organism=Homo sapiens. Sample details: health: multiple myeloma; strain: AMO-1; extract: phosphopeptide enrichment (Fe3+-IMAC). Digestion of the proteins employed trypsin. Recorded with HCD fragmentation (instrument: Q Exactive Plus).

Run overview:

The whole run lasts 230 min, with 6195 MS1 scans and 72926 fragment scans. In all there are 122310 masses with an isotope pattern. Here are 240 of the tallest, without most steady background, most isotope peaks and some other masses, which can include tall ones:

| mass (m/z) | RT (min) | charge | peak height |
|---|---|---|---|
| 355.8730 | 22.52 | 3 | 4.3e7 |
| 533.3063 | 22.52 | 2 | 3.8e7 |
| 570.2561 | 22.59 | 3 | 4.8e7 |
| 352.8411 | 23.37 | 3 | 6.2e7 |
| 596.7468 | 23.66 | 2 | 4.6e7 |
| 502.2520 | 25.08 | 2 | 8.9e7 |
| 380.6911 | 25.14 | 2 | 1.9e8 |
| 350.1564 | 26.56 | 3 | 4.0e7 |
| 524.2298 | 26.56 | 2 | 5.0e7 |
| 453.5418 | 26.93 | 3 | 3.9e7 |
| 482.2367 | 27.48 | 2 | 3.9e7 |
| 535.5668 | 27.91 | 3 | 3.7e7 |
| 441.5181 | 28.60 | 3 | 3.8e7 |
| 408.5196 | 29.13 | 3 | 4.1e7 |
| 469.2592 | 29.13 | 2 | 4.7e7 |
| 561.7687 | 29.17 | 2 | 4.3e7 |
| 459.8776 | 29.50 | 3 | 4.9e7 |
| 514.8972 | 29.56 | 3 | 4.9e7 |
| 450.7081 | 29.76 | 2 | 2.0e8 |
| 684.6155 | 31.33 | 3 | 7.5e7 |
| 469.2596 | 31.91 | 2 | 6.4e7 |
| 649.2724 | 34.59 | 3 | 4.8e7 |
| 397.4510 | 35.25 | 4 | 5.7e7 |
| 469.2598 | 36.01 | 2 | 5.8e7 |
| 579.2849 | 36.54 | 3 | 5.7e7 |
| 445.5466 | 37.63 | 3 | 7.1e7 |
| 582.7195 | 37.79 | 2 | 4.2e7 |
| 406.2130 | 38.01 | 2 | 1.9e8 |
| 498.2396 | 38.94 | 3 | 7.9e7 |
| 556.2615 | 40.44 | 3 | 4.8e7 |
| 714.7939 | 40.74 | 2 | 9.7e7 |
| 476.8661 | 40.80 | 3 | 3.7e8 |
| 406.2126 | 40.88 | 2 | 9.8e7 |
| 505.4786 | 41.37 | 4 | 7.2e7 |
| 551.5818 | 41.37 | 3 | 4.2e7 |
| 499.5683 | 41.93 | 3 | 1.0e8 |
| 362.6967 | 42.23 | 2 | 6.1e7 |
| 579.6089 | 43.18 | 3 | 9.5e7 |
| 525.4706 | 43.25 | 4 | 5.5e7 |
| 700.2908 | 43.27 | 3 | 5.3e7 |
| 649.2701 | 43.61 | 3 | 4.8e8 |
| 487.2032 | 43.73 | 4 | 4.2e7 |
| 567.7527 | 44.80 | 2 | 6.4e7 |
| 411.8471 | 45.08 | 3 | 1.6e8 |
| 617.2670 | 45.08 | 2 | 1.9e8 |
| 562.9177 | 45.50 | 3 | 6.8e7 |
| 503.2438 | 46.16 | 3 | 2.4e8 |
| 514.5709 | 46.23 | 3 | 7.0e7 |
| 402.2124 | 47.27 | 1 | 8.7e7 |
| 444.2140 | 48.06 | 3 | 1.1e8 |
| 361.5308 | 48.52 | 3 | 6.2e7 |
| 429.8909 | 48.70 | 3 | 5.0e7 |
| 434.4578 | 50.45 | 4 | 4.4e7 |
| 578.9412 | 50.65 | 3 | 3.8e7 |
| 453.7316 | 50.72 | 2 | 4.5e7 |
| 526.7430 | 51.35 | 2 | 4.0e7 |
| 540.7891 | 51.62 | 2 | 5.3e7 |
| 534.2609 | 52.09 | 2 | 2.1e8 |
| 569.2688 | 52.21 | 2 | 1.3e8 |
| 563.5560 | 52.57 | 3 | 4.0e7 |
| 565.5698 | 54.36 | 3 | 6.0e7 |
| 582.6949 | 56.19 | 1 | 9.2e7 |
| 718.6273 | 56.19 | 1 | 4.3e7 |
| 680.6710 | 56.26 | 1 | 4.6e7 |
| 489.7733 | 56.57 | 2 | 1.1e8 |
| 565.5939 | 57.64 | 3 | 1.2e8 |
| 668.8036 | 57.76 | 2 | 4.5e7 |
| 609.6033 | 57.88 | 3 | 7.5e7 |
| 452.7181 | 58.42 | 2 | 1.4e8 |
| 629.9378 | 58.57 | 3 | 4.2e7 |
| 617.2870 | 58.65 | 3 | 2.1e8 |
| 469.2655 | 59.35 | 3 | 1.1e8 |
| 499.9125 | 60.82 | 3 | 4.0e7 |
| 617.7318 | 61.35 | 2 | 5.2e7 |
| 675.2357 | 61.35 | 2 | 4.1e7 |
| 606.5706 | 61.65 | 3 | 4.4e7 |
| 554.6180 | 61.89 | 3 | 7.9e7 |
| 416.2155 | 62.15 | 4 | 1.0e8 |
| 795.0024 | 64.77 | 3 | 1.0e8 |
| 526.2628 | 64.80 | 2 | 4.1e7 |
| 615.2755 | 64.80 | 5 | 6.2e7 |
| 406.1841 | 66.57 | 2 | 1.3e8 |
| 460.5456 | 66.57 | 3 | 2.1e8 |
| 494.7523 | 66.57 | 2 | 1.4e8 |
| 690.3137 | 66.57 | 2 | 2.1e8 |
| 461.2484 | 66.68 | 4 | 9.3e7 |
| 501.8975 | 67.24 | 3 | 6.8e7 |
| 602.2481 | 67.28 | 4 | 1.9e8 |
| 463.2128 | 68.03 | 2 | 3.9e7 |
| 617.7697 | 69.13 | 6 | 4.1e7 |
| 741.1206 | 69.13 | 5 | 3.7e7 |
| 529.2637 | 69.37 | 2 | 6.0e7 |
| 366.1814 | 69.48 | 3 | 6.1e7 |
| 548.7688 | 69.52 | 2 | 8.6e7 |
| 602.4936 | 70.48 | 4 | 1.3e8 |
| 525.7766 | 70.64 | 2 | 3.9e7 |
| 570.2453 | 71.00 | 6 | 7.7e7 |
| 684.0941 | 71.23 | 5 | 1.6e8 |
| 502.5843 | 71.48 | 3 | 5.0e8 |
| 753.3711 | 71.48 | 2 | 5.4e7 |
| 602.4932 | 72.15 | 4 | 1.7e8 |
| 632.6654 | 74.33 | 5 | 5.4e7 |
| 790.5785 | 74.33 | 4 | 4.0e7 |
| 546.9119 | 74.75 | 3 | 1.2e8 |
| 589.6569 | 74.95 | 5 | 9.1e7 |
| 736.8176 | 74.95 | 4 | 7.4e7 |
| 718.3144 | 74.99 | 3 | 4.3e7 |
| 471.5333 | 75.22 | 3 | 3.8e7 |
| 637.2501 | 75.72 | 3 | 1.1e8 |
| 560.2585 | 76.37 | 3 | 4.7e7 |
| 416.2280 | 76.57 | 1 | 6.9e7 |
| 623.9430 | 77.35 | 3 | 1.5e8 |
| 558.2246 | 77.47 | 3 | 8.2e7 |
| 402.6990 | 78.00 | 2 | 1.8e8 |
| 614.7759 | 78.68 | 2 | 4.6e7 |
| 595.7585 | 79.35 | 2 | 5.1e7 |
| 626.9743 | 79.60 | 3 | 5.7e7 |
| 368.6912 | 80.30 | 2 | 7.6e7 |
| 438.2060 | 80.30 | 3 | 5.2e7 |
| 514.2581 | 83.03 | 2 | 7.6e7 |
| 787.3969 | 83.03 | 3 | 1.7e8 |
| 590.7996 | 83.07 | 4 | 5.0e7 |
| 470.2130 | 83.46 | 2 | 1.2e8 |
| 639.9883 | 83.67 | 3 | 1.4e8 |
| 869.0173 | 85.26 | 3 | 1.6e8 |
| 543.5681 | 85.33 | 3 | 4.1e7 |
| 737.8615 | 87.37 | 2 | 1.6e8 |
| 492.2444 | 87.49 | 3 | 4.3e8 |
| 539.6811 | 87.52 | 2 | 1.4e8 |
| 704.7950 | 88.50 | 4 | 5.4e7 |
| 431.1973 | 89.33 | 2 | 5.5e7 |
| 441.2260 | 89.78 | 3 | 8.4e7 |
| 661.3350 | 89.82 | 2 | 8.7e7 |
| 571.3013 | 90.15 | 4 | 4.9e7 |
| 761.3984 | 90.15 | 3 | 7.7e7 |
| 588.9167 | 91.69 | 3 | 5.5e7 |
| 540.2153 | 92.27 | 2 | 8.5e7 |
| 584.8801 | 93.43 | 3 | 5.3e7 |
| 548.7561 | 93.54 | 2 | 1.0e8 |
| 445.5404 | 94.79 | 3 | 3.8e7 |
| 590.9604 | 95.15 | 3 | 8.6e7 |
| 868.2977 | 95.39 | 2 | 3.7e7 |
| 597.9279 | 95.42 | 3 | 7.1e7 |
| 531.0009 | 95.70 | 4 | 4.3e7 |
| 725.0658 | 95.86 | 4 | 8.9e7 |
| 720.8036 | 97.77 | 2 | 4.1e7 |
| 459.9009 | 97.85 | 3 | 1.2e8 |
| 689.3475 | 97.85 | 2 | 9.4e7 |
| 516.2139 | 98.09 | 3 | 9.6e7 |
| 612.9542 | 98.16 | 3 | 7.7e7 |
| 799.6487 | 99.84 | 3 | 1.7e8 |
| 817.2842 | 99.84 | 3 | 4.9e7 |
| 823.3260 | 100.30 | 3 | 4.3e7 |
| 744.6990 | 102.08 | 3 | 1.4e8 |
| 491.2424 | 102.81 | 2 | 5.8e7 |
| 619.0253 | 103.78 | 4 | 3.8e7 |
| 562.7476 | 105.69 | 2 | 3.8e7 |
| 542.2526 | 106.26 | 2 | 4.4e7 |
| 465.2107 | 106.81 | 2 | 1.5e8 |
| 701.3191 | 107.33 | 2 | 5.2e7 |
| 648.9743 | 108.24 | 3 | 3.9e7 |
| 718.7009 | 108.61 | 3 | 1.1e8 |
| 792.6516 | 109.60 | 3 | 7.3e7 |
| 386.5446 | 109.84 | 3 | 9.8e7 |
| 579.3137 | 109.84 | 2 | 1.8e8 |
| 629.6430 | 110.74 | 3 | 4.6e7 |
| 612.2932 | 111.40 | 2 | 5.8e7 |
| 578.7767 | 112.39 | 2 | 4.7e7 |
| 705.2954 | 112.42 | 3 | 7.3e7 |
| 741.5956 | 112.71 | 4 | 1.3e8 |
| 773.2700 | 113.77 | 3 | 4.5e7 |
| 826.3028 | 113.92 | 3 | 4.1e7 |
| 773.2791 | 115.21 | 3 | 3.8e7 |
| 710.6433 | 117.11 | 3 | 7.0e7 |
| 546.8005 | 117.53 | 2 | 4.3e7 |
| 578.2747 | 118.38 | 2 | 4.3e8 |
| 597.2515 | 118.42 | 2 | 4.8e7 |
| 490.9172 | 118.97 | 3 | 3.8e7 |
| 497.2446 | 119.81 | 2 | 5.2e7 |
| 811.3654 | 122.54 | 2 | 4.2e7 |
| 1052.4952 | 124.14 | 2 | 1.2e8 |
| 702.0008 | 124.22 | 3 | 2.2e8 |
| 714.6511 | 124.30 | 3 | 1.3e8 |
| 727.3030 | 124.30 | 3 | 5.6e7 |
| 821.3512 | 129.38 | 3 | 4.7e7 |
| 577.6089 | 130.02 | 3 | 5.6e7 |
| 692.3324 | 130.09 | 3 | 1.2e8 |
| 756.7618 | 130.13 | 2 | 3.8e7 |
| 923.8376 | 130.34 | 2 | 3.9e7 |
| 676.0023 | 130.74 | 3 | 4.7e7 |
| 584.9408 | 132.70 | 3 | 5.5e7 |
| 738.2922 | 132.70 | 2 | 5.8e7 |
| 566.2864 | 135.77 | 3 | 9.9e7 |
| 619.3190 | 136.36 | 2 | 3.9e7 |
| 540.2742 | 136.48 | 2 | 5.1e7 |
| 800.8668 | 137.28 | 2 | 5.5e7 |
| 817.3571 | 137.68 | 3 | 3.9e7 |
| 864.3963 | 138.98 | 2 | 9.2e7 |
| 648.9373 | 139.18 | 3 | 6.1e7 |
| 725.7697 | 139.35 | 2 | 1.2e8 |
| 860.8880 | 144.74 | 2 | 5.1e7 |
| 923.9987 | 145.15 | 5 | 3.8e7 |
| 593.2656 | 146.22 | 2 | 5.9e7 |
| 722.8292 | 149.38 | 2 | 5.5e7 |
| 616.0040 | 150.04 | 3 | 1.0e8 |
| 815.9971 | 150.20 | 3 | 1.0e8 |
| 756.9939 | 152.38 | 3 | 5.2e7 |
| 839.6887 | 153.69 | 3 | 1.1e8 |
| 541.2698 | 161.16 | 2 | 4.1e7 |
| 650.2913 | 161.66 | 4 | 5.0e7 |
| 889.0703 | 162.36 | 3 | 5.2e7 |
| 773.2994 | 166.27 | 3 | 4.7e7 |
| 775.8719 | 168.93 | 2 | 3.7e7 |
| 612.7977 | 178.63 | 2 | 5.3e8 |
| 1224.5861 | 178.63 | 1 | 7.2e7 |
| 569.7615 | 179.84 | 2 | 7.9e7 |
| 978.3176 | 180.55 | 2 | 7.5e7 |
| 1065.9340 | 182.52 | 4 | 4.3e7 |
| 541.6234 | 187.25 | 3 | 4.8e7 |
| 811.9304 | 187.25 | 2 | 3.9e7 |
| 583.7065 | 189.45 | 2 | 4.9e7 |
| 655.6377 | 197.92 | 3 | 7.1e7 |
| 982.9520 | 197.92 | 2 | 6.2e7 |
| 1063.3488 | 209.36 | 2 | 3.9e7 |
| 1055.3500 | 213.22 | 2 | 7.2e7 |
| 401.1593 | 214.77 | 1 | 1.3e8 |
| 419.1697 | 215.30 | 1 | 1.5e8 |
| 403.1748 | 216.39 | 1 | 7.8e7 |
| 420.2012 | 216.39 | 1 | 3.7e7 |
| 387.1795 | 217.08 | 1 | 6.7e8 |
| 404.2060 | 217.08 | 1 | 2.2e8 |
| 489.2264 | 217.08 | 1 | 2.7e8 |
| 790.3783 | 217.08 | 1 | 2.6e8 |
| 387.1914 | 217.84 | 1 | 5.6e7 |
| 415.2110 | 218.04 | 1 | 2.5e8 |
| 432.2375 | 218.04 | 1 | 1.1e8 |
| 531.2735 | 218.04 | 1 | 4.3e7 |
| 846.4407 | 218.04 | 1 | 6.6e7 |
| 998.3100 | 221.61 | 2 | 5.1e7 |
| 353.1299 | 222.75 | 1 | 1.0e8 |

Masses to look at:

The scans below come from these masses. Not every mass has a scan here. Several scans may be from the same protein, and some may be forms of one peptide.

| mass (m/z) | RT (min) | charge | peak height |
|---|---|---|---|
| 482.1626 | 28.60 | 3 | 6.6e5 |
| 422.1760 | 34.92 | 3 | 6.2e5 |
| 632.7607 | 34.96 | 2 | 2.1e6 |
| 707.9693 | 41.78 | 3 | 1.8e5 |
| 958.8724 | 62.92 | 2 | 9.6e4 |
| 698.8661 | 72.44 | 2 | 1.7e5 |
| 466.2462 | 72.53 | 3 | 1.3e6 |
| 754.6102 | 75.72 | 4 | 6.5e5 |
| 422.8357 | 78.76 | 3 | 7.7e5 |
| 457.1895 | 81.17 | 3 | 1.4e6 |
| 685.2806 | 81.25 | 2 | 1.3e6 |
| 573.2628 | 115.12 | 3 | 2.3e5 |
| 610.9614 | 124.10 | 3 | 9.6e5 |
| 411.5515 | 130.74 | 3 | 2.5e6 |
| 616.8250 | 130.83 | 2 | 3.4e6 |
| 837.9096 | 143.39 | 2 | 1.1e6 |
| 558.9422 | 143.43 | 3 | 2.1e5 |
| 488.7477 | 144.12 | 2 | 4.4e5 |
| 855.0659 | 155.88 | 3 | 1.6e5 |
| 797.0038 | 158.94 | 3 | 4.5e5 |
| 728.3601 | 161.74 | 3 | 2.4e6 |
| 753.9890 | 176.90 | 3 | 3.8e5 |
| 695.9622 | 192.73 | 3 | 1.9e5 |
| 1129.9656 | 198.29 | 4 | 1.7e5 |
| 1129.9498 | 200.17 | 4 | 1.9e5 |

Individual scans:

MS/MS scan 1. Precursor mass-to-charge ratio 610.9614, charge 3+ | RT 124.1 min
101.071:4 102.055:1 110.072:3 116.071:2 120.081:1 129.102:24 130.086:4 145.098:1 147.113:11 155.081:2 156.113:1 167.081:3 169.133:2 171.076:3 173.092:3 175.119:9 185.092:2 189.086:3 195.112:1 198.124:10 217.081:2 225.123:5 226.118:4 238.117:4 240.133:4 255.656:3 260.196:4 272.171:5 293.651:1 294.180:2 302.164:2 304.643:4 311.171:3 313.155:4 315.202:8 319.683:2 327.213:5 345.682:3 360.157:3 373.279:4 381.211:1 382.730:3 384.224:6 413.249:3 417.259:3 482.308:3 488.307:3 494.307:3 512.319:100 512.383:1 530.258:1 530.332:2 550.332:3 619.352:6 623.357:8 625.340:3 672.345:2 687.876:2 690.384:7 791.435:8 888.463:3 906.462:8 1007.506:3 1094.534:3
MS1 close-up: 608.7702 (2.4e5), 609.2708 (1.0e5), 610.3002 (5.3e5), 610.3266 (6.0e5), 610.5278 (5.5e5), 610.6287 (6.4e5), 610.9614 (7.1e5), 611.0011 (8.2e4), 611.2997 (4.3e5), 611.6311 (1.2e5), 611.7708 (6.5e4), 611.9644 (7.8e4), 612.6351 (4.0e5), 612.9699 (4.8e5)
Fragment matches: 147.113 (y1), 260.196 (y2), 373.279 (y3), 488.307 (y4), 619.352 (y5), 690.384 (y6), 791.435 (y7), 906.462 (y8), 1007.506 (y9), 1094.534 (y10), 129.102 (b2++), 304.643 (b5++), 130.086 (y1-NH3), 413.249 (b4-H3PO4), 255.656 (b5-H3PO4++), 319.683 (b6-H3PO4++), 360.157 (b6-NH3++), 101.071 (immonium Q)
Rank 1: KKSS(ph)PQSTDTAMDLLK at M+1, moderate; alternatively KKS(ph)SPQSTDTAMDLLK at M+1, very low
Protein: HMG domain-containing protein 4 (HMGXB4, Q9UGU5)

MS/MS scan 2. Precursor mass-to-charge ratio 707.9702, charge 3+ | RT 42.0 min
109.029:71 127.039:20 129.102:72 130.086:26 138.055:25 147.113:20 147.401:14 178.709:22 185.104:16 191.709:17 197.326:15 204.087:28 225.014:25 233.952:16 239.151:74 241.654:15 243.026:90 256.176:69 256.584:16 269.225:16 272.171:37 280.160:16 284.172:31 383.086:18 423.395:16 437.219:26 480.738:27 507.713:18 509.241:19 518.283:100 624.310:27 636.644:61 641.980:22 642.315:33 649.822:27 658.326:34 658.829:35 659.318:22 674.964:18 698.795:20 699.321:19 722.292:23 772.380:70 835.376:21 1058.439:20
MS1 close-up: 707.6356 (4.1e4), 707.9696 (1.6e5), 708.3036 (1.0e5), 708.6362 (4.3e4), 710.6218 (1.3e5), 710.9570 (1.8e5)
Fragment matches: 147.113 (y1), 284.172 (y2), 518.283 (y4), 1058.439 (y9), 256.176 (b2), 722.292 (b6), 835.376 (b7), 129.102 (y1-H2O), 130.086 (y1-NH3), 772.380 (y7-H3PO4), 437.219 (y8-H3PO4++), 480.738 (y9-H3PO4++), 239.151 (b2-NH3), 624.310 (b6-H3PO4)
Rank 1: VRPSS(ph)DLNNSTGQS(ph)PHHK at M+1, low; alternatively VRPS(ph)SDLNNSTGQS(ph)PHHK at M+1, low
Protein: MAP/microtubule affinity-regulating kinase 3 (MARK3, P27448)

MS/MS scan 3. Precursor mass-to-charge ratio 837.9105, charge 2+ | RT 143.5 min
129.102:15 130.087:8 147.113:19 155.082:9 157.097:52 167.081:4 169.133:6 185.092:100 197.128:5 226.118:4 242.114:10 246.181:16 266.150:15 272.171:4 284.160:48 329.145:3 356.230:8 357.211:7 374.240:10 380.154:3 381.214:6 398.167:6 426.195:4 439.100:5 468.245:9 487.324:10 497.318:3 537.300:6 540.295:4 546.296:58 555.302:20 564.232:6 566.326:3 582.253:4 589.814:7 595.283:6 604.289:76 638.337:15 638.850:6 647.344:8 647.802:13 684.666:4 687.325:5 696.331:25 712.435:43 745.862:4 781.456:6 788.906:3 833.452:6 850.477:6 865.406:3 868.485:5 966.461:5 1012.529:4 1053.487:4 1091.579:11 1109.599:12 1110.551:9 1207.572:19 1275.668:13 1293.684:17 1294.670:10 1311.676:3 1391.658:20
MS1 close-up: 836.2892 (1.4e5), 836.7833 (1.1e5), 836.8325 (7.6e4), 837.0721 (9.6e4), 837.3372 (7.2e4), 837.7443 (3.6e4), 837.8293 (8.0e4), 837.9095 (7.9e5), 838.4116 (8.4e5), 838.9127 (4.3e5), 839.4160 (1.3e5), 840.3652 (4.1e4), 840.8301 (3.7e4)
Fragment matches: 147.113 (y1), 246.181 (y2), 374.240 (y3), 487.324 (y4), 712.435 (y6), 966.461 (y8), 1053.487 (y9), 1207.572 (y11), 604.289 (y11++), 647.802 (y12++), 1391.658 (y13), 696.331 (y13++), 745.862 (y14++), 185.092 (b2), 284.160 (b3), 381.214 (b4), 468.245 (b5), 129.102 (y1-H2O), 130.087 (y1-NH3), 356.230 (y3-H2O), 357.211 (y3-NH3), 781.456 (y7-H3PO4), 868.485 (y8-H3PO4), 1109.599 (y11-H3PO4), 555.302 (y11-H3PO4++), 595.283 (y11-H2O++), 1293.684 (y13-H3PO4), 647.344 (y13-H3PO4++), 687.325 (y13-H2O++), 167.081 (b2-H2O), 266.150 (b3-H2O), 865.406 (b10-H3PO4), 157.097 (a2), 155.082 (internal-PG), 169.133 (internal-PV-CO), 197.128 (internal-PV), 226.118 (internal-PQ), 242.114 (internal-SPG), 329.145 (internal-SPGS), 426.195 (internal-PSPGS), 566.326 (internal-PQLQV)
Rank 1: SPVPSPGSSS(ph)PQLQVK, high; alternatively SPVPSPGSS(ph)SPQLQVK, very low
Protein: MICAL-like protein 1 (MICALL1, Q8N3F8)

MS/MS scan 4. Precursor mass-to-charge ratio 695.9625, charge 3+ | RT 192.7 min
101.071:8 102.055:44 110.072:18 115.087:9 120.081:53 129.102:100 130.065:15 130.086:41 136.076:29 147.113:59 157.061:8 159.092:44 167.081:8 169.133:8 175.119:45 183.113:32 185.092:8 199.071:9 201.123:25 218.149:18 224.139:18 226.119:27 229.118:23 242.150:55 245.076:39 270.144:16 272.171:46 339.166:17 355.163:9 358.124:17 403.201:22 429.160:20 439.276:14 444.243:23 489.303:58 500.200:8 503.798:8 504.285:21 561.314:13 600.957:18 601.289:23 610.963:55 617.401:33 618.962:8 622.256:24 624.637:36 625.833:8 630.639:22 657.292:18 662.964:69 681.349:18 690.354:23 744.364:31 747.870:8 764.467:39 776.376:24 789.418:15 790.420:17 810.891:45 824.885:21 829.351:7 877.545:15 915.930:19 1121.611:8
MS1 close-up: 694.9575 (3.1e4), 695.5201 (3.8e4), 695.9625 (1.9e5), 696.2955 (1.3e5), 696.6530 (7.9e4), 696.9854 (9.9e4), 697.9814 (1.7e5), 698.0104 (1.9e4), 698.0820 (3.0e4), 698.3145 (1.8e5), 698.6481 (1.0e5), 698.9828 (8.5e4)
Fragment matches: 147.113 (y1), 489.303 (y5), 617.401 (y6), 764.467 (y7), 877.545 (y8), 439.276 (y8++), 503.798 (y9++), 1121.611 (y10), 561.314 (y10++), 625.833 (y11++), 690.354 (y12++), 747.870 (y13++), 776.376 (y14++), 129.102 (y1-H2O), 130.086 (y1-NH3), 681.349 (y12-H2O++), 810.891 (y15-H3PO4++), 157.061 (b2-H3PO4), 270.144 (b3-H3PO4), 102.055 (immonium E), 120.081 (immonium F)
Rank 1: S(ph)SLS(ph)GDEEDELFKGATLK, low; alternatively SS(ph)LS(ph)GDEEDELFKGATLK, low
Protein: FK506-binding protein 15 (FKBP15, Q5T1M5)

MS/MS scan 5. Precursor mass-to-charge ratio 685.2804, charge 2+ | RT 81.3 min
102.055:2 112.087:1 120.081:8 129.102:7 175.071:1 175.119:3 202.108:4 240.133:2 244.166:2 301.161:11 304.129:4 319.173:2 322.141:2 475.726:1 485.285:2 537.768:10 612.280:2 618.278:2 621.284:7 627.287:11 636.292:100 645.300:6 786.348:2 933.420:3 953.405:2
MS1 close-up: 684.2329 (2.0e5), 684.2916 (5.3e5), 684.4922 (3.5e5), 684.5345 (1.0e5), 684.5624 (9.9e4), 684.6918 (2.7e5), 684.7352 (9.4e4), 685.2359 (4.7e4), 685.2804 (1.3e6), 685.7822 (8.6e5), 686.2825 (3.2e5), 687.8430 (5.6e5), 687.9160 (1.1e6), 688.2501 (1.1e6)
Fragment matches: 175.119 (y1), 319.173 (y3), 175.071 (b2), 322.141 (b3), 301.161 (y3-H2O), 475.726 (y9-H3PO4++), 304.129 (b3-H2O), 953.405 (b9-H3PO4), 636.292 (prec-H3PO4++), 112.087 (immonium R-NH3), 120.081 (immonium F)
Rank 1: SSFFSDRGS(ph)GSR, moderate; alternatively SSFFS(ph)DRGSGSR, very low
Protein: ATP-dependent RNA helicase DDX3X (DDX3X, O00571)

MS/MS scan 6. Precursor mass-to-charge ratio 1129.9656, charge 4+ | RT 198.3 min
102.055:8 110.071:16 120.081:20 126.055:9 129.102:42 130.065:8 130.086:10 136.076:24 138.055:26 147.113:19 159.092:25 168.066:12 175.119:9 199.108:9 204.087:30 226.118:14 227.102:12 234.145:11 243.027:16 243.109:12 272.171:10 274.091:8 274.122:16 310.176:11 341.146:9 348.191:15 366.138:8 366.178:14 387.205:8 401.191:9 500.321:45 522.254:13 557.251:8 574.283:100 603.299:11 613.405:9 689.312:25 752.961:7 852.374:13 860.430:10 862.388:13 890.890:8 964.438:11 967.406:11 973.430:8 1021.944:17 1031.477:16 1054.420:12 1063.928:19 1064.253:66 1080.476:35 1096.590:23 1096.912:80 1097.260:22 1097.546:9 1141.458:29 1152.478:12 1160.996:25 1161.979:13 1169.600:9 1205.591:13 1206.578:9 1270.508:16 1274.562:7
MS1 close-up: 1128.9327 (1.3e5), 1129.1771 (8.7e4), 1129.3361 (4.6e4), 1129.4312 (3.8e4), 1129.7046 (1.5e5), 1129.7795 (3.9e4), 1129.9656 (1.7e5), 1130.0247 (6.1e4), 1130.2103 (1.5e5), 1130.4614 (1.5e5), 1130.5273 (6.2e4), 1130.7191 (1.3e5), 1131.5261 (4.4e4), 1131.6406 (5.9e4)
Fragment matches: 147.113 (y1), 234.145 (y2), 348.191 (y3), 574.283 (y5), 689.312 (y6), 852.374 (y7), 967.406 (y8), 1054.420 (y9), 1141.458 (y10), 1270.508 (y11), 366.178 (b3), 310.176 (b8+++), 1205.591 (b10), 603.299 (b10++), 862.388 (b14++), 890.890 (b15++), 964.438 (b16++), 1021.944 (b17++), 1160.996 (b19++), 129.102 (y1-H2O), 130.086 (y1-NH3), 557.251 (y5-NH3), 1152.478 (b19-NH3++), 199.108 (internal-PE-CO), 227.102 (internal-PE), 341.146 (internal-PEN), 102.055 (immonium E), 110.071 (immonium H), 120.081 (immonium F), 136.076 (immonium Y), 159.092 (immonium W)
Rank 1: LDHVNIVHYNGC(cam)WDGFDYDPETSDDS(ph)LESSDYDPENSK at M+2, very low; alternatively LDHVNIVHYNGC(cam)WDGFDYDPETS(ph)DDSLESSDYDPENSK at M+2, very low; alternatively LDHVNIVHYNGC(cam)WDGFDYDPET(ph)SDDSLESSDYDPENSK at M+2, very low; alternatively LDHVNIVHYNGC(cam)WDGFDY(ph)DPETSDDSLESSDYDPENSK at M+2, very low
Protein: Interferon-induced, double-stranded RNA-activated protein kinase (EIF2AK2, P19525)

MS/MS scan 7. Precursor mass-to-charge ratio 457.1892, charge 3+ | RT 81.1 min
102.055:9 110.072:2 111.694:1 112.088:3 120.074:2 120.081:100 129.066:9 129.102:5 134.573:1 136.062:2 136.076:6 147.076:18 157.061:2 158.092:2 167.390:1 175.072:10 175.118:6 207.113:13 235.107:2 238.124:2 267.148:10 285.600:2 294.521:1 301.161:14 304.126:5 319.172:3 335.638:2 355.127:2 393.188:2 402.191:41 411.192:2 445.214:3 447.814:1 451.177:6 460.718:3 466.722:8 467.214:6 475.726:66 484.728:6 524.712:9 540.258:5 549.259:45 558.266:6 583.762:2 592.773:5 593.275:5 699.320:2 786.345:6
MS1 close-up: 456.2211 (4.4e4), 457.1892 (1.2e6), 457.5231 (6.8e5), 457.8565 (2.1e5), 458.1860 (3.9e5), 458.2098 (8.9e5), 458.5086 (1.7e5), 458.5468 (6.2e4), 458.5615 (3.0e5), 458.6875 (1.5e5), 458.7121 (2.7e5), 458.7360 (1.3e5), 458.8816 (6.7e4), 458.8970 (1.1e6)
Fragment matches: 175.118 (y1), 319.172 (y3), 451.177 (y8++), 524.712 (y9++), 175.072 (b2), 158.092 (y1-NH3), 301.161 (y3-H2O), 445.214 (y5-H3PO4), 402.191 (y8-H3PO4++), 475.726 (y9-H3PO4++), 549.259 (y10-H3PO4++), 592.773 (y11-H3PO4++), 157.061 (b2-H2O), 304.126 (b3-H2O), 147.076 (a2), 207.113 (internal-SF-CO), 235.107 (internal-SF), 112.088 (immonium R-NH3), 120.081 (immonium F), 593.275 (y11-H3PO4++ iso1)
Rank 1: SSFFSDRGS(ph)GSR, high; alternatively SSFFSDRGSGS(ph)R, very low; alternatively SSFFS(ph)DRGSGSR, very low
Protein: ATP-dependent RNA helicase DDX3X (DDX3X, O00571)

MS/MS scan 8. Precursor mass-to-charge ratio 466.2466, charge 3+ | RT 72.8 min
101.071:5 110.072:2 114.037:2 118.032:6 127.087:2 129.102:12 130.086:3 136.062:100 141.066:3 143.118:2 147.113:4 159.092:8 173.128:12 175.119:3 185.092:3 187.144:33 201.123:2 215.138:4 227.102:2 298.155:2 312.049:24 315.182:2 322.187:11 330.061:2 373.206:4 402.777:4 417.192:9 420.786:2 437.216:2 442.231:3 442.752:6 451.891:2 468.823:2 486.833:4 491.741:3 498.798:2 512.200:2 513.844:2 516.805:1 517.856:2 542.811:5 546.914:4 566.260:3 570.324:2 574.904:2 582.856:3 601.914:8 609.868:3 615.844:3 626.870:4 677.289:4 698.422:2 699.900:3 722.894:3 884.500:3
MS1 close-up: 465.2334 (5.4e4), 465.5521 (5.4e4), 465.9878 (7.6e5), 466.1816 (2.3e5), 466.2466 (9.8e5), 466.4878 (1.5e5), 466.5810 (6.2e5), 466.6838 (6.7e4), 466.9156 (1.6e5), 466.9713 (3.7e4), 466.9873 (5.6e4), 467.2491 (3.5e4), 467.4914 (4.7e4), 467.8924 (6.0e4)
Fragment matches: 147.113 (y1), 373.206 (y3), 491.741 (y7++), 215.138 (b2), 129.102 (y1-H2O), 130.086 (y1-NH3), 442.231 (y4-H3PO4), 570.324 (y5-H3PO4), 698.422 (y6-H3PO4), 884.500 (y7-H3PO4), 442.752 (y7-H3PO4++), 542.811 (y9-H3PO4++), 187.144 (a2), 159.092 (immonium W)
Rank 1: TLTVWKKS(ph)PEK, very high
Protein: Interferon-induced, double-stranded RNA-activated protein kinase (EIF2AK2, P19525)

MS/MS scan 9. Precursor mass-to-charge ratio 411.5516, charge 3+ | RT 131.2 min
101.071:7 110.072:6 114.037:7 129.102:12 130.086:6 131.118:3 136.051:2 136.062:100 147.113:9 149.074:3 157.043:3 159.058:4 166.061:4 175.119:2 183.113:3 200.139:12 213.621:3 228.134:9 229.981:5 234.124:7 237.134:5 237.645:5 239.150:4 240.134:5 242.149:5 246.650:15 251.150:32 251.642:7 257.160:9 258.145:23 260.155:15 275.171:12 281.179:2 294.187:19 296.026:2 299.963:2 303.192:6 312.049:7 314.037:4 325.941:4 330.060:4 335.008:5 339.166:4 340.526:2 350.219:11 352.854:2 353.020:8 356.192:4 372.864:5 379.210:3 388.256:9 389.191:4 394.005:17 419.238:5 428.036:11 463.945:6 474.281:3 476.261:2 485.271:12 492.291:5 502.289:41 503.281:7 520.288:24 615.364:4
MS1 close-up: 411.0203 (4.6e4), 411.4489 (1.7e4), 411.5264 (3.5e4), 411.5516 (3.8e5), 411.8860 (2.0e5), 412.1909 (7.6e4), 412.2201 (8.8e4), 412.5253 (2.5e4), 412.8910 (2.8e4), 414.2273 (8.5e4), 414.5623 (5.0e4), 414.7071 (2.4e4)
Fragment matches: 147.113 (y1), 275.171 (y2), 388.256 (y3), 251.150 (b2), 350.219 (b3), 129.102 (y1-H2O), 130.086 (y1-NH3), 257.160 (y2-H2O), 258.145 (y2-NH3), 485.271 (y4-NH3), 419.238 (b4-H3PO4), 520.288 (b5-H3PO4), 356.192 (internal-NLQ), 101.071 (immonium Q), 110.072 (immonium H)
Rank 1: LHVS(ph)TINLQK, high; alternatively LHVST(ph)INLQK, very low
Protein: Serine/threonine-protein kinase mTOR (MTOR, P42345)

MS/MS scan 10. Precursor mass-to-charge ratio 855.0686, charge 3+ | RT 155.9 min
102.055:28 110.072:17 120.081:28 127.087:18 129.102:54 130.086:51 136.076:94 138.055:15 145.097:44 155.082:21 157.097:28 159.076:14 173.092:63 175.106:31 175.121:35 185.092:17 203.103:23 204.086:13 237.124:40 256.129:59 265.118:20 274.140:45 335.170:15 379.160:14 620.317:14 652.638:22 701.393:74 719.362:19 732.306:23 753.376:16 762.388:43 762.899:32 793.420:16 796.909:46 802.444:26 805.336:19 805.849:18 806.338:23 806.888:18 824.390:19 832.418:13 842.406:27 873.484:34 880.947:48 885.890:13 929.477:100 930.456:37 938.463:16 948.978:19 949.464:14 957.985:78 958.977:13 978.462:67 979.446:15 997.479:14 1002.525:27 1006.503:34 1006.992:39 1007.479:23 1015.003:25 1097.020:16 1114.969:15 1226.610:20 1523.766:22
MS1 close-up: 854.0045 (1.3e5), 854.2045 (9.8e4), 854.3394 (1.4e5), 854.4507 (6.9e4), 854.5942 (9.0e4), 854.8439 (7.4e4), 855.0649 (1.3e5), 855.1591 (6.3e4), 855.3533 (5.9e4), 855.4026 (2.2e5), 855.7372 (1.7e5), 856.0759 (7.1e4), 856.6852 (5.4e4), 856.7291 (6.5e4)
Fragment matches: 175.121 (y1), 701.393 (y6), 802.444 (y7), 873.484 (y8), 1002.525 (y9), 1226.610 (y11), 1523.766 (y14), 762.388 (y14++), 978.462 (y18++), 1006.992 (y19++), 173.092 (b2), 274.140 (b3), 237.124 (y4-H2O++), 753.376 (y14-H2O++), 796.909 (y15-H3PO4++), 832.418 (y16-H3PO4++), 880.947 (y17-H3PO4++), 929.477 (y18-H3PO4++), 957.985 (y19-H3PO4++), 1015.003 (y20-H3PO4++), 155.082 (b2-H2O), 256.129 (b3-H2O), 145.097 (a2), 157.097 (internal-PS-CO), 185.092 (internal-PS), 265.118 (internal-TY), 379.160 (internal-TYN), 102.055 (immonium E), 110.072 (immonium H), 136.076 (immonium Y)
Rank 1: TATYNGPPAS(ph)PSLSHEATPLSQTR, very high
Protein: MAP/microtubule affinity-regulating kinase 3 (MARK3, P27448)

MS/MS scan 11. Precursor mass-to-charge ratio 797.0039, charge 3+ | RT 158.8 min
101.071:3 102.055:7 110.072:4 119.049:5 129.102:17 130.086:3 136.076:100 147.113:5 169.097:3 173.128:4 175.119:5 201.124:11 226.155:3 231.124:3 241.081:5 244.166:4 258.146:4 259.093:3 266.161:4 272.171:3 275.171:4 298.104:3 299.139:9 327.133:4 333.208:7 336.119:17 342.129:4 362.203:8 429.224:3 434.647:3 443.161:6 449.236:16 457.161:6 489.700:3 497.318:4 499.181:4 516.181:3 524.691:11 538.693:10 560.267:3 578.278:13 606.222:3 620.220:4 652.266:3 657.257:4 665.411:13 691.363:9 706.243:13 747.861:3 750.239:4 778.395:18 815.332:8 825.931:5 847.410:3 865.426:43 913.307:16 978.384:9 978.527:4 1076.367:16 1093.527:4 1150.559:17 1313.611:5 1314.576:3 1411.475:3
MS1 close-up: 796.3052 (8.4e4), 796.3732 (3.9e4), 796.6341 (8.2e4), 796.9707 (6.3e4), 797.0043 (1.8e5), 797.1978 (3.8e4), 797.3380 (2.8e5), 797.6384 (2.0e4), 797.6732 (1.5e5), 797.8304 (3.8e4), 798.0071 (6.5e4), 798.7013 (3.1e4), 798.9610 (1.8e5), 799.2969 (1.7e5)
Fragment matches: 147.113 (y1), 275.171 (y2), 362.203 (y3), 449.236 (y4), 578.278 (y5), 691.363 (y6), 778.395 (y7), 865.426 (y8), 1093.527 (y10), 1150.559 (y11), 1313.611 (y12), 266.161 (b2), 750.239 (b6), 913.307 (b7), 457.161 (b7++), 1076.367 (b8), 538.693 (b8++), 620.220 (b9++), 1411.475 (b11), 706.243 (b11++), 129.102 (y1-H2O), 130.086 (y1-NH3), 258.146 (y2-NH3), 560.267 (y5-H2O), 847.410 (y8-H2O), 652.266 (b6-H3PO4), 815.332 (b7-H3PO4), 978.384 (b8-H3PO4), 489.700 (b8-H3PO4++), 657.257 (b11-H3PO4++), 173.128 (internal-IS-CO), 201.124 (internal-IS), 299.139 (internal-YY-CO), 327.133 (internal-YY), 336.119 (internal-YGD), 499.181 (internal-YYGD), 101.071 (immonium Q), 102.055 (immonium E), 110.072 (immonium H), 136.076 (immonium Y)
Rank 1: KHS(ph)SDDYYYGDISSLESSQK, low; alternatively KHSS(ph)DDYYYGDISSLESSQK, low
Protein: HMG domain-containing protein 4 (HMGXB4, Q9UGU5)

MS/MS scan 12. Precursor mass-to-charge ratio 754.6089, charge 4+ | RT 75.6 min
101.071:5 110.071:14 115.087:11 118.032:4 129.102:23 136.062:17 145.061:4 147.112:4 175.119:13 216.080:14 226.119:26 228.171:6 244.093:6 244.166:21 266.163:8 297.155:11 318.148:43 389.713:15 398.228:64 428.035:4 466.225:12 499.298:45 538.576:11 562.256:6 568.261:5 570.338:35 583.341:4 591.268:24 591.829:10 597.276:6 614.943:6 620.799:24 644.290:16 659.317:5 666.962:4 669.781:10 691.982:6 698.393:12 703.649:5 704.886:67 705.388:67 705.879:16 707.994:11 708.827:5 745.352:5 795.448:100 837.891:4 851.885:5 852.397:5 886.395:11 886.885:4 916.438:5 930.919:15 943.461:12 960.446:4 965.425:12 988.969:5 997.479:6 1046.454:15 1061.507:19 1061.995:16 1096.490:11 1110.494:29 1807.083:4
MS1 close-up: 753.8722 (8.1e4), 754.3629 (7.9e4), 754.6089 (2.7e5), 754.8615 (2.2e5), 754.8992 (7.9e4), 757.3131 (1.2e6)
Fragment matches: 175.119 (y1), 499.298 (y4), 570.338 (y5), 698.393 (y6), 795.448 (y7), 398.228 (y7++), 708.827 (b11++), 851.885 (b14++), 568.261 (b14+++), 597.276 (b15+++), 930.919 (b16++), 1046.454 (b19++), 1110.494 (b20++), 389.713 (y7-NH3++), 886.395 (b15-H2O++), 886.885 (b15-NH3++), 965.425 (b17-H2O++), 997.479 (b19-H3PO4++), 1061.507 (b20-H3PO4++), 145.061 (internal-SG), 226.119 (internal-QP), 297.155 (internal-PQA), 101.071 (immonium Q)
Rank 1: AEERPRRPS(ph)QEQSASASSGQPQAPLNR at M+1, moderate; alternatively AEERPRRPSQEQS(ph)ASASSGQPQAPLNR at M+1, very low
Protein: FK506-binding protein 15 (FKBP15, Q5T1M5)

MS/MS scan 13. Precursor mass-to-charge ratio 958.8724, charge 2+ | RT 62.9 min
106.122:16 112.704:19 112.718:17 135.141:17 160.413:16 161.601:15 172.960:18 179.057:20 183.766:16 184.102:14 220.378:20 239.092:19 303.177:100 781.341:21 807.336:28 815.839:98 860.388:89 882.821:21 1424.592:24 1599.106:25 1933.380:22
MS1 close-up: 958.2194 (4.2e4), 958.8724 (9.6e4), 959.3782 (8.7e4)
Fragment matches: 303.177 (y2), 860.388 (y8), 1424.592 (y13), 781.341 (y14++), 815.839 (y15-H2O++)
Rank 1: S(ph)TSHTSDFNPNSGSDQR, low; alternatively STS(ph)HTSDFNPNSGSDQR, very low; alternatively ST(ph)SHTSDFNPNSGSDQR, very low
Protein: Ataxin-2 (ATXN2, Q99700)

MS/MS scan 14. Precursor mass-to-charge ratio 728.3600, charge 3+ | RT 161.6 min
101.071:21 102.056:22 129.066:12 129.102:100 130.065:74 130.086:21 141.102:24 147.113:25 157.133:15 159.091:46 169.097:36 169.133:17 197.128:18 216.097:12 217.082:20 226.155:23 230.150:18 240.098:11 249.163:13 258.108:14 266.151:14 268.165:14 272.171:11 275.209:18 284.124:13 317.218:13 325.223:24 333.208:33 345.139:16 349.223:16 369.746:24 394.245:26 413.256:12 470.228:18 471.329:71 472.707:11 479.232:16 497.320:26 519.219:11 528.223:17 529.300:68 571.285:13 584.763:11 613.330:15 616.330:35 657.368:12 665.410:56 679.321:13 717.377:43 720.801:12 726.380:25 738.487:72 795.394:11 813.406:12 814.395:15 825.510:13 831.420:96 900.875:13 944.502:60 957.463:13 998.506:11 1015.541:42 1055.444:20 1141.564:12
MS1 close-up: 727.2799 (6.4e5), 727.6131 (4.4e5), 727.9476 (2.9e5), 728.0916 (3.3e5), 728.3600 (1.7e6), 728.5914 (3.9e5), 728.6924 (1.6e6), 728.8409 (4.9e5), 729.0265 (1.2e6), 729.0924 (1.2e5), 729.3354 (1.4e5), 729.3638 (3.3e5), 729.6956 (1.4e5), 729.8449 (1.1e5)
Fragment matches: 147.113 (y1), 317.218 (y3), 529.300 (y5), 616.330 (y6), 717.377 (y7), 831.420 (y8), 944.502 (y9), 1015.541 (y10), 230.150 (b2), 1055.444 (b9), 528.223 (b9++), 584.763 (b10++), 129.102 (y1-H2O), 130.086 (y1-NH3), 813.406 (y8-H2O), 814.395 (y8-NH3), 998.506 (y10-NH3), 613.330 (b6-H3PO4), 957.463 (b9-H3PO4), 479.232 (b9-H3PO4++), 519.219 (b9-H2O++), 284.124 (internal-PDA), 345.139 (internal-SEQ), 101.071 (immonium Q), 102.056 (immonium E)
Rank 1: TKSNS(ph)LSEQLAINTSPDAVK, low; alternatively TKS(ph)NSLSEQLAINTSPDAVK, very low; alternatively TKSNSLS(ph)EQLAINTSPDAVK, very low
Protein: FK506-binding protein 15 (FKBP15, Q5T1M5)

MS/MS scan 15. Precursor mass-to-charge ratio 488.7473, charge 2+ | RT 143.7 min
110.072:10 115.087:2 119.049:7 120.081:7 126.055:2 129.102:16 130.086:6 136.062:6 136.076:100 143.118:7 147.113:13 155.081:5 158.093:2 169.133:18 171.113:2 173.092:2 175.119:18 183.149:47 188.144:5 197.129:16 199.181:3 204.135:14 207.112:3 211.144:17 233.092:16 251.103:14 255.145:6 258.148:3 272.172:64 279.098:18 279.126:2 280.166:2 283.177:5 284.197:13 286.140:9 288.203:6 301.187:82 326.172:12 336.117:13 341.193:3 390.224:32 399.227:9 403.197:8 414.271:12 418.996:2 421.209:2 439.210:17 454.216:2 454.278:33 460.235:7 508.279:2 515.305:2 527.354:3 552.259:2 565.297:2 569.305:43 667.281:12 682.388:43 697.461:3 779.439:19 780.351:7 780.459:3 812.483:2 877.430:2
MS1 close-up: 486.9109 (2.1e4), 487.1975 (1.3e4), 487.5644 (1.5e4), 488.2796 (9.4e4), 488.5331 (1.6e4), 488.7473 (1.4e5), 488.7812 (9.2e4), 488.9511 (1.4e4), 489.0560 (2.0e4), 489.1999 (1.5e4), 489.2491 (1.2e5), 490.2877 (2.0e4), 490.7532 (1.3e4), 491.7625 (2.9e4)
Fragment matches: 175.119 (y1), 272.172 (y2), 552.259 (y4), 667.281 (y5), 780.351 (y6), 877.430 (y7), 439.210 (y7++), 197.129 (b2), 158.093 (y1-NH3), 255.145 (y2-NH3), 341.193 (y3-H3PO4), 454.278 (y4-H3PO4), 569.305 (y5-H3PO4), 682.388 (y6-H3PO4), 779.439 (y7-H3PO4), 390.224 (y7-H3PO4++), 169.133 (a2), 326.172 (internal-PLD)
Rank 1: VPLDLS(ph)PR, very high
Protein: E3 ubiquitin-protein ligase AMFR (AMFR, Q9UKV5)

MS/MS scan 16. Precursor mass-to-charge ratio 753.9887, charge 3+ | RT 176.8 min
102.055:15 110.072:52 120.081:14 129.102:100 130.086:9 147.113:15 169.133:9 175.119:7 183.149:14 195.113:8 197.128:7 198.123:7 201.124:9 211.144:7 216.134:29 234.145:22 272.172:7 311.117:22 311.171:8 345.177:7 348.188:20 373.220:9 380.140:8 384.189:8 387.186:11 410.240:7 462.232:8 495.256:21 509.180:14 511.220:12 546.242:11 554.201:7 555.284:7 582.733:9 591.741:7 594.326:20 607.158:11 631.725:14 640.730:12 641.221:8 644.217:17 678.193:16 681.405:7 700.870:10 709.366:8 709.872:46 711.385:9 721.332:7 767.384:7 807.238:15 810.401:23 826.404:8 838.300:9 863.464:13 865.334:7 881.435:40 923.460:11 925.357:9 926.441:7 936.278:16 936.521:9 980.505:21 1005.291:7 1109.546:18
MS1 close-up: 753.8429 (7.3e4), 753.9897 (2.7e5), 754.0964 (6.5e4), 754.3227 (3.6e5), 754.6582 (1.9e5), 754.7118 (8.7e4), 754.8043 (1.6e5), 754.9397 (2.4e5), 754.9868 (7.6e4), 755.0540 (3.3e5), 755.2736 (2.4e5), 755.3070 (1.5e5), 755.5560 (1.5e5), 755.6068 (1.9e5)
Fragment matches: 147.113 (y1), 234.145 (y2), 348.188 (y3), 495.256 (y4), 594.326 (y5), 810.401 (y7), 881.435 (y8), 980.505 (y9), 1109.546 (y10), 311.117 (b2), 607.158 (b4), 678.193 (b5), 807.238 (b6), 936.278 (b7), 640.730 (b10++), 129.102 (y1-H2O), 130.086 (y1-NH3), 216.134 (y2-H2O), 926.441 (y17-H3PO4++), 380.140 (b3-H3PO4), 509.180 (b4-H3PO4), 838.300 (b7-H3PO4), 591.741 (b10-H3PO4++), 631.725 (b10-H2O++), 721.332 (prec-H3PO4+++), 345.177 (internal-ESK), 387.186 (internal-VATD), 102.055 (immonium E), 110.072 (immonium H), 120.081 (immonium F)
Rank 1: (ac)-MHS(ph)EAEESKEVATDVFNSK, very high
Protein: Tumor necrosis factor alpha-induced protein 8 (TNFAIP8, O95379)

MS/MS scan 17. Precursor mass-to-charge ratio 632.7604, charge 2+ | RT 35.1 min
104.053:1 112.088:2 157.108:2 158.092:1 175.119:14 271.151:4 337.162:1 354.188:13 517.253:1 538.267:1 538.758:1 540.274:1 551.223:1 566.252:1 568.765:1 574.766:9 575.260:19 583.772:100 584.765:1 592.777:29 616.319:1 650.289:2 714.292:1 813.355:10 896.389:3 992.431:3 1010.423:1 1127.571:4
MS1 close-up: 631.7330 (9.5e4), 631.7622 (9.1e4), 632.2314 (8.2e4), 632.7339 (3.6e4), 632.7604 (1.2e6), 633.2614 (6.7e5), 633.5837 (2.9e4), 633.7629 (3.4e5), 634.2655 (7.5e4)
Fragment matches: 175.119 (y1), 551.223 (y4), 650.289 (y5), 813.355 (y6), 271.151 (b2), 714.292 (b5), 157.108 (y1-H2O), 158.092 (y1-NH3), 896.389 (y7-H3PO4), 354.188 (b3-H3PO4), 517.253 (b4-H3PO4), 616.319 (b5-H3PO4), 992.431 (b8-H3PO4), 583.772 (prec-H3PO4++), 112.088 (immonium R-NH3)
Rank 1: RNT(ph)YVC(cam)SER, very high
Protein: MAP/microtubule affinity-regulating kinase 3 (MARK3, P27448)

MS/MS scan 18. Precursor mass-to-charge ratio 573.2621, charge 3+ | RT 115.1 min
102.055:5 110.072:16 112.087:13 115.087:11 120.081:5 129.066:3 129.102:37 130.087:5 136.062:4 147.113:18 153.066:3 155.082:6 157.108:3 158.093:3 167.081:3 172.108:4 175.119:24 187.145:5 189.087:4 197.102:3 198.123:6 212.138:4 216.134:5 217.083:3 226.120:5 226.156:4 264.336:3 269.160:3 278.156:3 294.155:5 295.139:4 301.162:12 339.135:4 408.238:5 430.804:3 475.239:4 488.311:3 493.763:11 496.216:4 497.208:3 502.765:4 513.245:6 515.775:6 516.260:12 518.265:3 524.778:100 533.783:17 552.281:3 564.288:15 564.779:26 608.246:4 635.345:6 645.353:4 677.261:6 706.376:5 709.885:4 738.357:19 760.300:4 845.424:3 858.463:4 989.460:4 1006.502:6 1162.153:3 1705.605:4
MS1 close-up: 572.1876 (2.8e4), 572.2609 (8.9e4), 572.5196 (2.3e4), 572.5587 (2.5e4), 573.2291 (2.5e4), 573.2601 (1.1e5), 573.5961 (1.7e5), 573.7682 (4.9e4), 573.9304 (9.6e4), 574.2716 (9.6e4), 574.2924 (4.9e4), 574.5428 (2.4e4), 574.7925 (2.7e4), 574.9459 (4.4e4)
Fragment matches: 147.113 (y1), 187.145 (y3++), 488.311 (y4), 635.345 (y5), 706.376 (y6), 216.134 (b2), 608.246 (b5), 129.102 (y1-H2O), 130.087 (y1-NH3), 858.463 (y8-CH4SO), 198.123 (b2-H2O), 677.261 (b6-H2O), 339.135 (b6-H2O++)
Rank 1: KSS(ph)PQSTDTAM(ox)DLLK, high
Protein: HMG domain-containing protein 4 (HMGXB4, Q9UGU5)

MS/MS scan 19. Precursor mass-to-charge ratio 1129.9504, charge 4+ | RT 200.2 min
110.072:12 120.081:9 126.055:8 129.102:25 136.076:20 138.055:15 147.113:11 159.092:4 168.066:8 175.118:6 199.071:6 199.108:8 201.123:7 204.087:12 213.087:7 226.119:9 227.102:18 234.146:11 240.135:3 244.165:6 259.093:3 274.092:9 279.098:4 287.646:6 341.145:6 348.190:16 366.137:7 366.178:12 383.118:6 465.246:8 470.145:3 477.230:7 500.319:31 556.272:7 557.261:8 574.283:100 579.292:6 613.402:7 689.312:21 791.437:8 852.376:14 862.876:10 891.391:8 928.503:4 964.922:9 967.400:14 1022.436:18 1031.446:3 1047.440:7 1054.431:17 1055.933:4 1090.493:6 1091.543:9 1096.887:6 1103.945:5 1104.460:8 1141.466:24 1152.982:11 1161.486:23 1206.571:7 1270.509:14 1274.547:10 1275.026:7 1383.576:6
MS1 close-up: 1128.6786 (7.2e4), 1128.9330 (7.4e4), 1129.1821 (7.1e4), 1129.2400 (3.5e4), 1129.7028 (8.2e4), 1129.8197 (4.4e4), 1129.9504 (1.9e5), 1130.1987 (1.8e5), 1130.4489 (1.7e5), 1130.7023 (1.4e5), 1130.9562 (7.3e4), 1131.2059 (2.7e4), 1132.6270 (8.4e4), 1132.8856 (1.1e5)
Fragment matches: 147.113 (y1), 234.146 (y2), 348.190 (y3), 477.230 (y4), 574.283 (y5), 287.646 (y5++), 689.312 (y6), 852.376 (y7), 967.400 (y8), 1054.431 (y9), 1141.466 (y10), 1270.509 (y11), 1383.576 (y12), 366.178 (b3), 465.246 (b4), 579.292 (b5), 791.437 (b7), 928.503 (b8), 862.876 (b14++), 891.391 (b15++), 964.922 (b16++), 1022.436 (b17++), 129.102 (y1-H2O), 556.272 (y5-H2O), 557.261 (y5-NH3), 201.123 (a2), 199.108 (internal-PE-CO), 213.087 (internal-DP), 227.102 (internal-PE), 279.098 (internal-YN(deam)), 341.145 (internal-PEN), 110.072 (immonium H), 120.081 (immonium F), 136.076 (immonium Y), 159.092 (immonium W)
Rank 1: LDHVNIVHYN(deam)GC(cam)WDGFDY(ph)DPETSDDSLESSDYDPENSK at M+1, high
Protein: Interferon-induced, double-stranded RNA-activated protein kinase (EIF2AK2, P19525)

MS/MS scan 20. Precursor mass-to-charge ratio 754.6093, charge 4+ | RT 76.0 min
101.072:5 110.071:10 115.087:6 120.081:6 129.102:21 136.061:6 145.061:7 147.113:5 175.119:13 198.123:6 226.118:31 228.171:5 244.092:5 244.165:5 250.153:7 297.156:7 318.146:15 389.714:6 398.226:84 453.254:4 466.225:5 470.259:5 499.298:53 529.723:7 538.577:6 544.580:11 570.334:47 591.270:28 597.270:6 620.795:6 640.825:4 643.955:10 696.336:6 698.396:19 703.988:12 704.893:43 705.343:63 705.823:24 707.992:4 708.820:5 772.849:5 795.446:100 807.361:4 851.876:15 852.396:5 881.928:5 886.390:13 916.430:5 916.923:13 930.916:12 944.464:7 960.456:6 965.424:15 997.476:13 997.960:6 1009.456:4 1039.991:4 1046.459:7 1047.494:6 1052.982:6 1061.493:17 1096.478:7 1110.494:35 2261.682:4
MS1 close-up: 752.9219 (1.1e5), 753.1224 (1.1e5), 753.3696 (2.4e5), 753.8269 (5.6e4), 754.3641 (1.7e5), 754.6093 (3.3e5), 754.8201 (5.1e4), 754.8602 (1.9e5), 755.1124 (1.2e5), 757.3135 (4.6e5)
Fragment matches: 175.119 (y1), 499.298 (y4), 250.153 (y4++), 570.334 (y5), 698.396 (y6), 795.446 (y7), 398.226 (y7++), 708.820 (b11++), 772.849 (b12++), 544.580 (b13+++), 851.876 (b14++), 597.270 (b15+++), 930.916 (b16++), 1046.459 (b19++), 1110.494 (b20++), 389.714 (y7-NH3++), 807.361 (b13-H2O++), 886.390 (b15-H2O++), 881.928 (b16-H3PO4++), 965.424 (b17-H2O++), 997.476 (b19-H3PO4++), 1061.493 (b20-H3PO4++), 145.061 (internal-SG), 198.123 (internal-QP-CO), 226.118 (internal-QP), 297.156 (internal-PQA), 101.072 (immonium Q)
Rank 1: AEERPRRPS(ph)QEQSASASSGQPQAPLNR at M+1, high
Protein: FK506-binding protein 15 (FKBP15, Q5T1M5)

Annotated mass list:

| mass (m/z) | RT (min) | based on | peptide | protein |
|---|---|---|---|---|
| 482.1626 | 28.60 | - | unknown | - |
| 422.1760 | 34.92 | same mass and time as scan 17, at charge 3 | RNT(ph)YVC(cam)SER | MARK3 |
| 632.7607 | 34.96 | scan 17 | RNT(ph)YVC(cam)SER | MARK3 |
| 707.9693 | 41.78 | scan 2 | VRPSS(ph)DLNNSTGQS(ph)PHHK at M+1 (site uncertain) | MARK3 |
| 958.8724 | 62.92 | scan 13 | S(ph)TSHTSDFNPNSGSDQR (site uncertain) | ATXN2 |
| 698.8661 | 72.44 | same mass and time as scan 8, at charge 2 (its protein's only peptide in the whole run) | TLTVWKKS(ph)PEK | EIF2AK2 (rests on one peptide) |
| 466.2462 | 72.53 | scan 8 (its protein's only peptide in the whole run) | TLTVWKKS(ph)PEK | EIF2AK2 (rests on one peptide) |
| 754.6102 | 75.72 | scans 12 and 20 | AEERPRRPS(ph)QEQSASASSGQPQAPLNR at M+1 | FKBP15 |
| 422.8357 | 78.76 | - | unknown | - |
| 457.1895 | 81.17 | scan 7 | SSFFSDRGS(ph)GSR (site uncertain) | DDX3X |
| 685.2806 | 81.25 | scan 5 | SSFFSDRGS(ph)GSR (site uncertain) | DDX3X |
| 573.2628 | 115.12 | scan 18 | KSS(ph)PQSTDTAM(ox)DLLK | HMGXB4 |
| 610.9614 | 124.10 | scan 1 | KKSS(ph)PQSTDTAMDLLK at M+1 (site uncertain) | HMGXB4 |
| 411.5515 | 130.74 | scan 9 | LHVS(ph)TINLQK (site uncertain) | MTOR |
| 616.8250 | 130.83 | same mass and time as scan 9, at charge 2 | LHVS(ph)TINLQK (site uncertain) | MTOR |
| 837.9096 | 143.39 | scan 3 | SPVPSPGSSS(ph)PQLQVK (site uncertain) | MICALL1 |
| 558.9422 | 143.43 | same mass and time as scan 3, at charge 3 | SPVPSPGSSS(ph)PQLQVK (site uncertain) | MICALL1 |
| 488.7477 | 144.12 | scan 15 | VPLDLS(ph)PR | AMFR |
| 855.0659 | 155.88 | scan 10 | TATYNGPPAS(ph)PSLSHEATPLSQTR | MARK3 |
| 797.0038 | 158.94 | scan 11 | KHS(ph)SDDYYYGDISSLESSQK (site uncertain) | HMGXB4 |
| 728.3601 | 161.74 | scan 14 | TKSNS(ph)LSEQLAINTSPDAVK (site uncertain) | FKBP15 |
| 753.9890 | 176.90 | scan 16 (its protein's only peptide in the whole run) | (ac)-MHS(ph)EAEESKEVATDVFNSK | TNFAIP8 (rests on one peptide) |
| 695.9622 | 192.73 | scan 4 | S(ph)SLS(ph)GDEEDELFKGATLK (site uncertain) | FKBP15 |
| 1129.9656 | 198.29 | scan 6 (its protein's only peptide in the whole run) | LDHVNIVHYNGC(cam)WDGFDYDPETSDDS(ph)LESSDYDPENSK at M+2 (site uncertain) | EIF2AK2 (rests on one peptide) |
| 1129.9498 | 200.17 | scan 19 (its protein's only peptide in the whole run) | LDHVNIVHYN(deam)GC(cam)WDGFDY(ph)DPETSDDSLESSDYDPENSK at M+1 | EIF2AK2 (rests on one peptide) |

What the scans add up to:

- Scans 1, 11 and 18: 3 peptides of HMG domain-containing protein 4 (HMGXB4, Q9UGU5). These scans cover residues 77-96 and 99-114 of its 601 residues.
- Scans 2, 10 and 17: 3 peptides of MAP/microtubule affinity-regulating kinase 3 (MARK3, P27448). These scans cover residues 387-404, 505-513 and 574-597 of its 753 residues.
- Scans 4, 12, 14 and 20: 3 peptides of FK506-binding protein 15 (FKBP15, Q5T1M5). These scans cover residues 342-361, 948-974 and 1161-1178 of its 1219 residues.
- Scans 6, 8 and 19: 2 peptides of Interferon-induced, double-stranded RNA-activated protein kinase (EIF2AK2, P19525). These scans cover residues 315-352 and 535-545 of its 551 residues.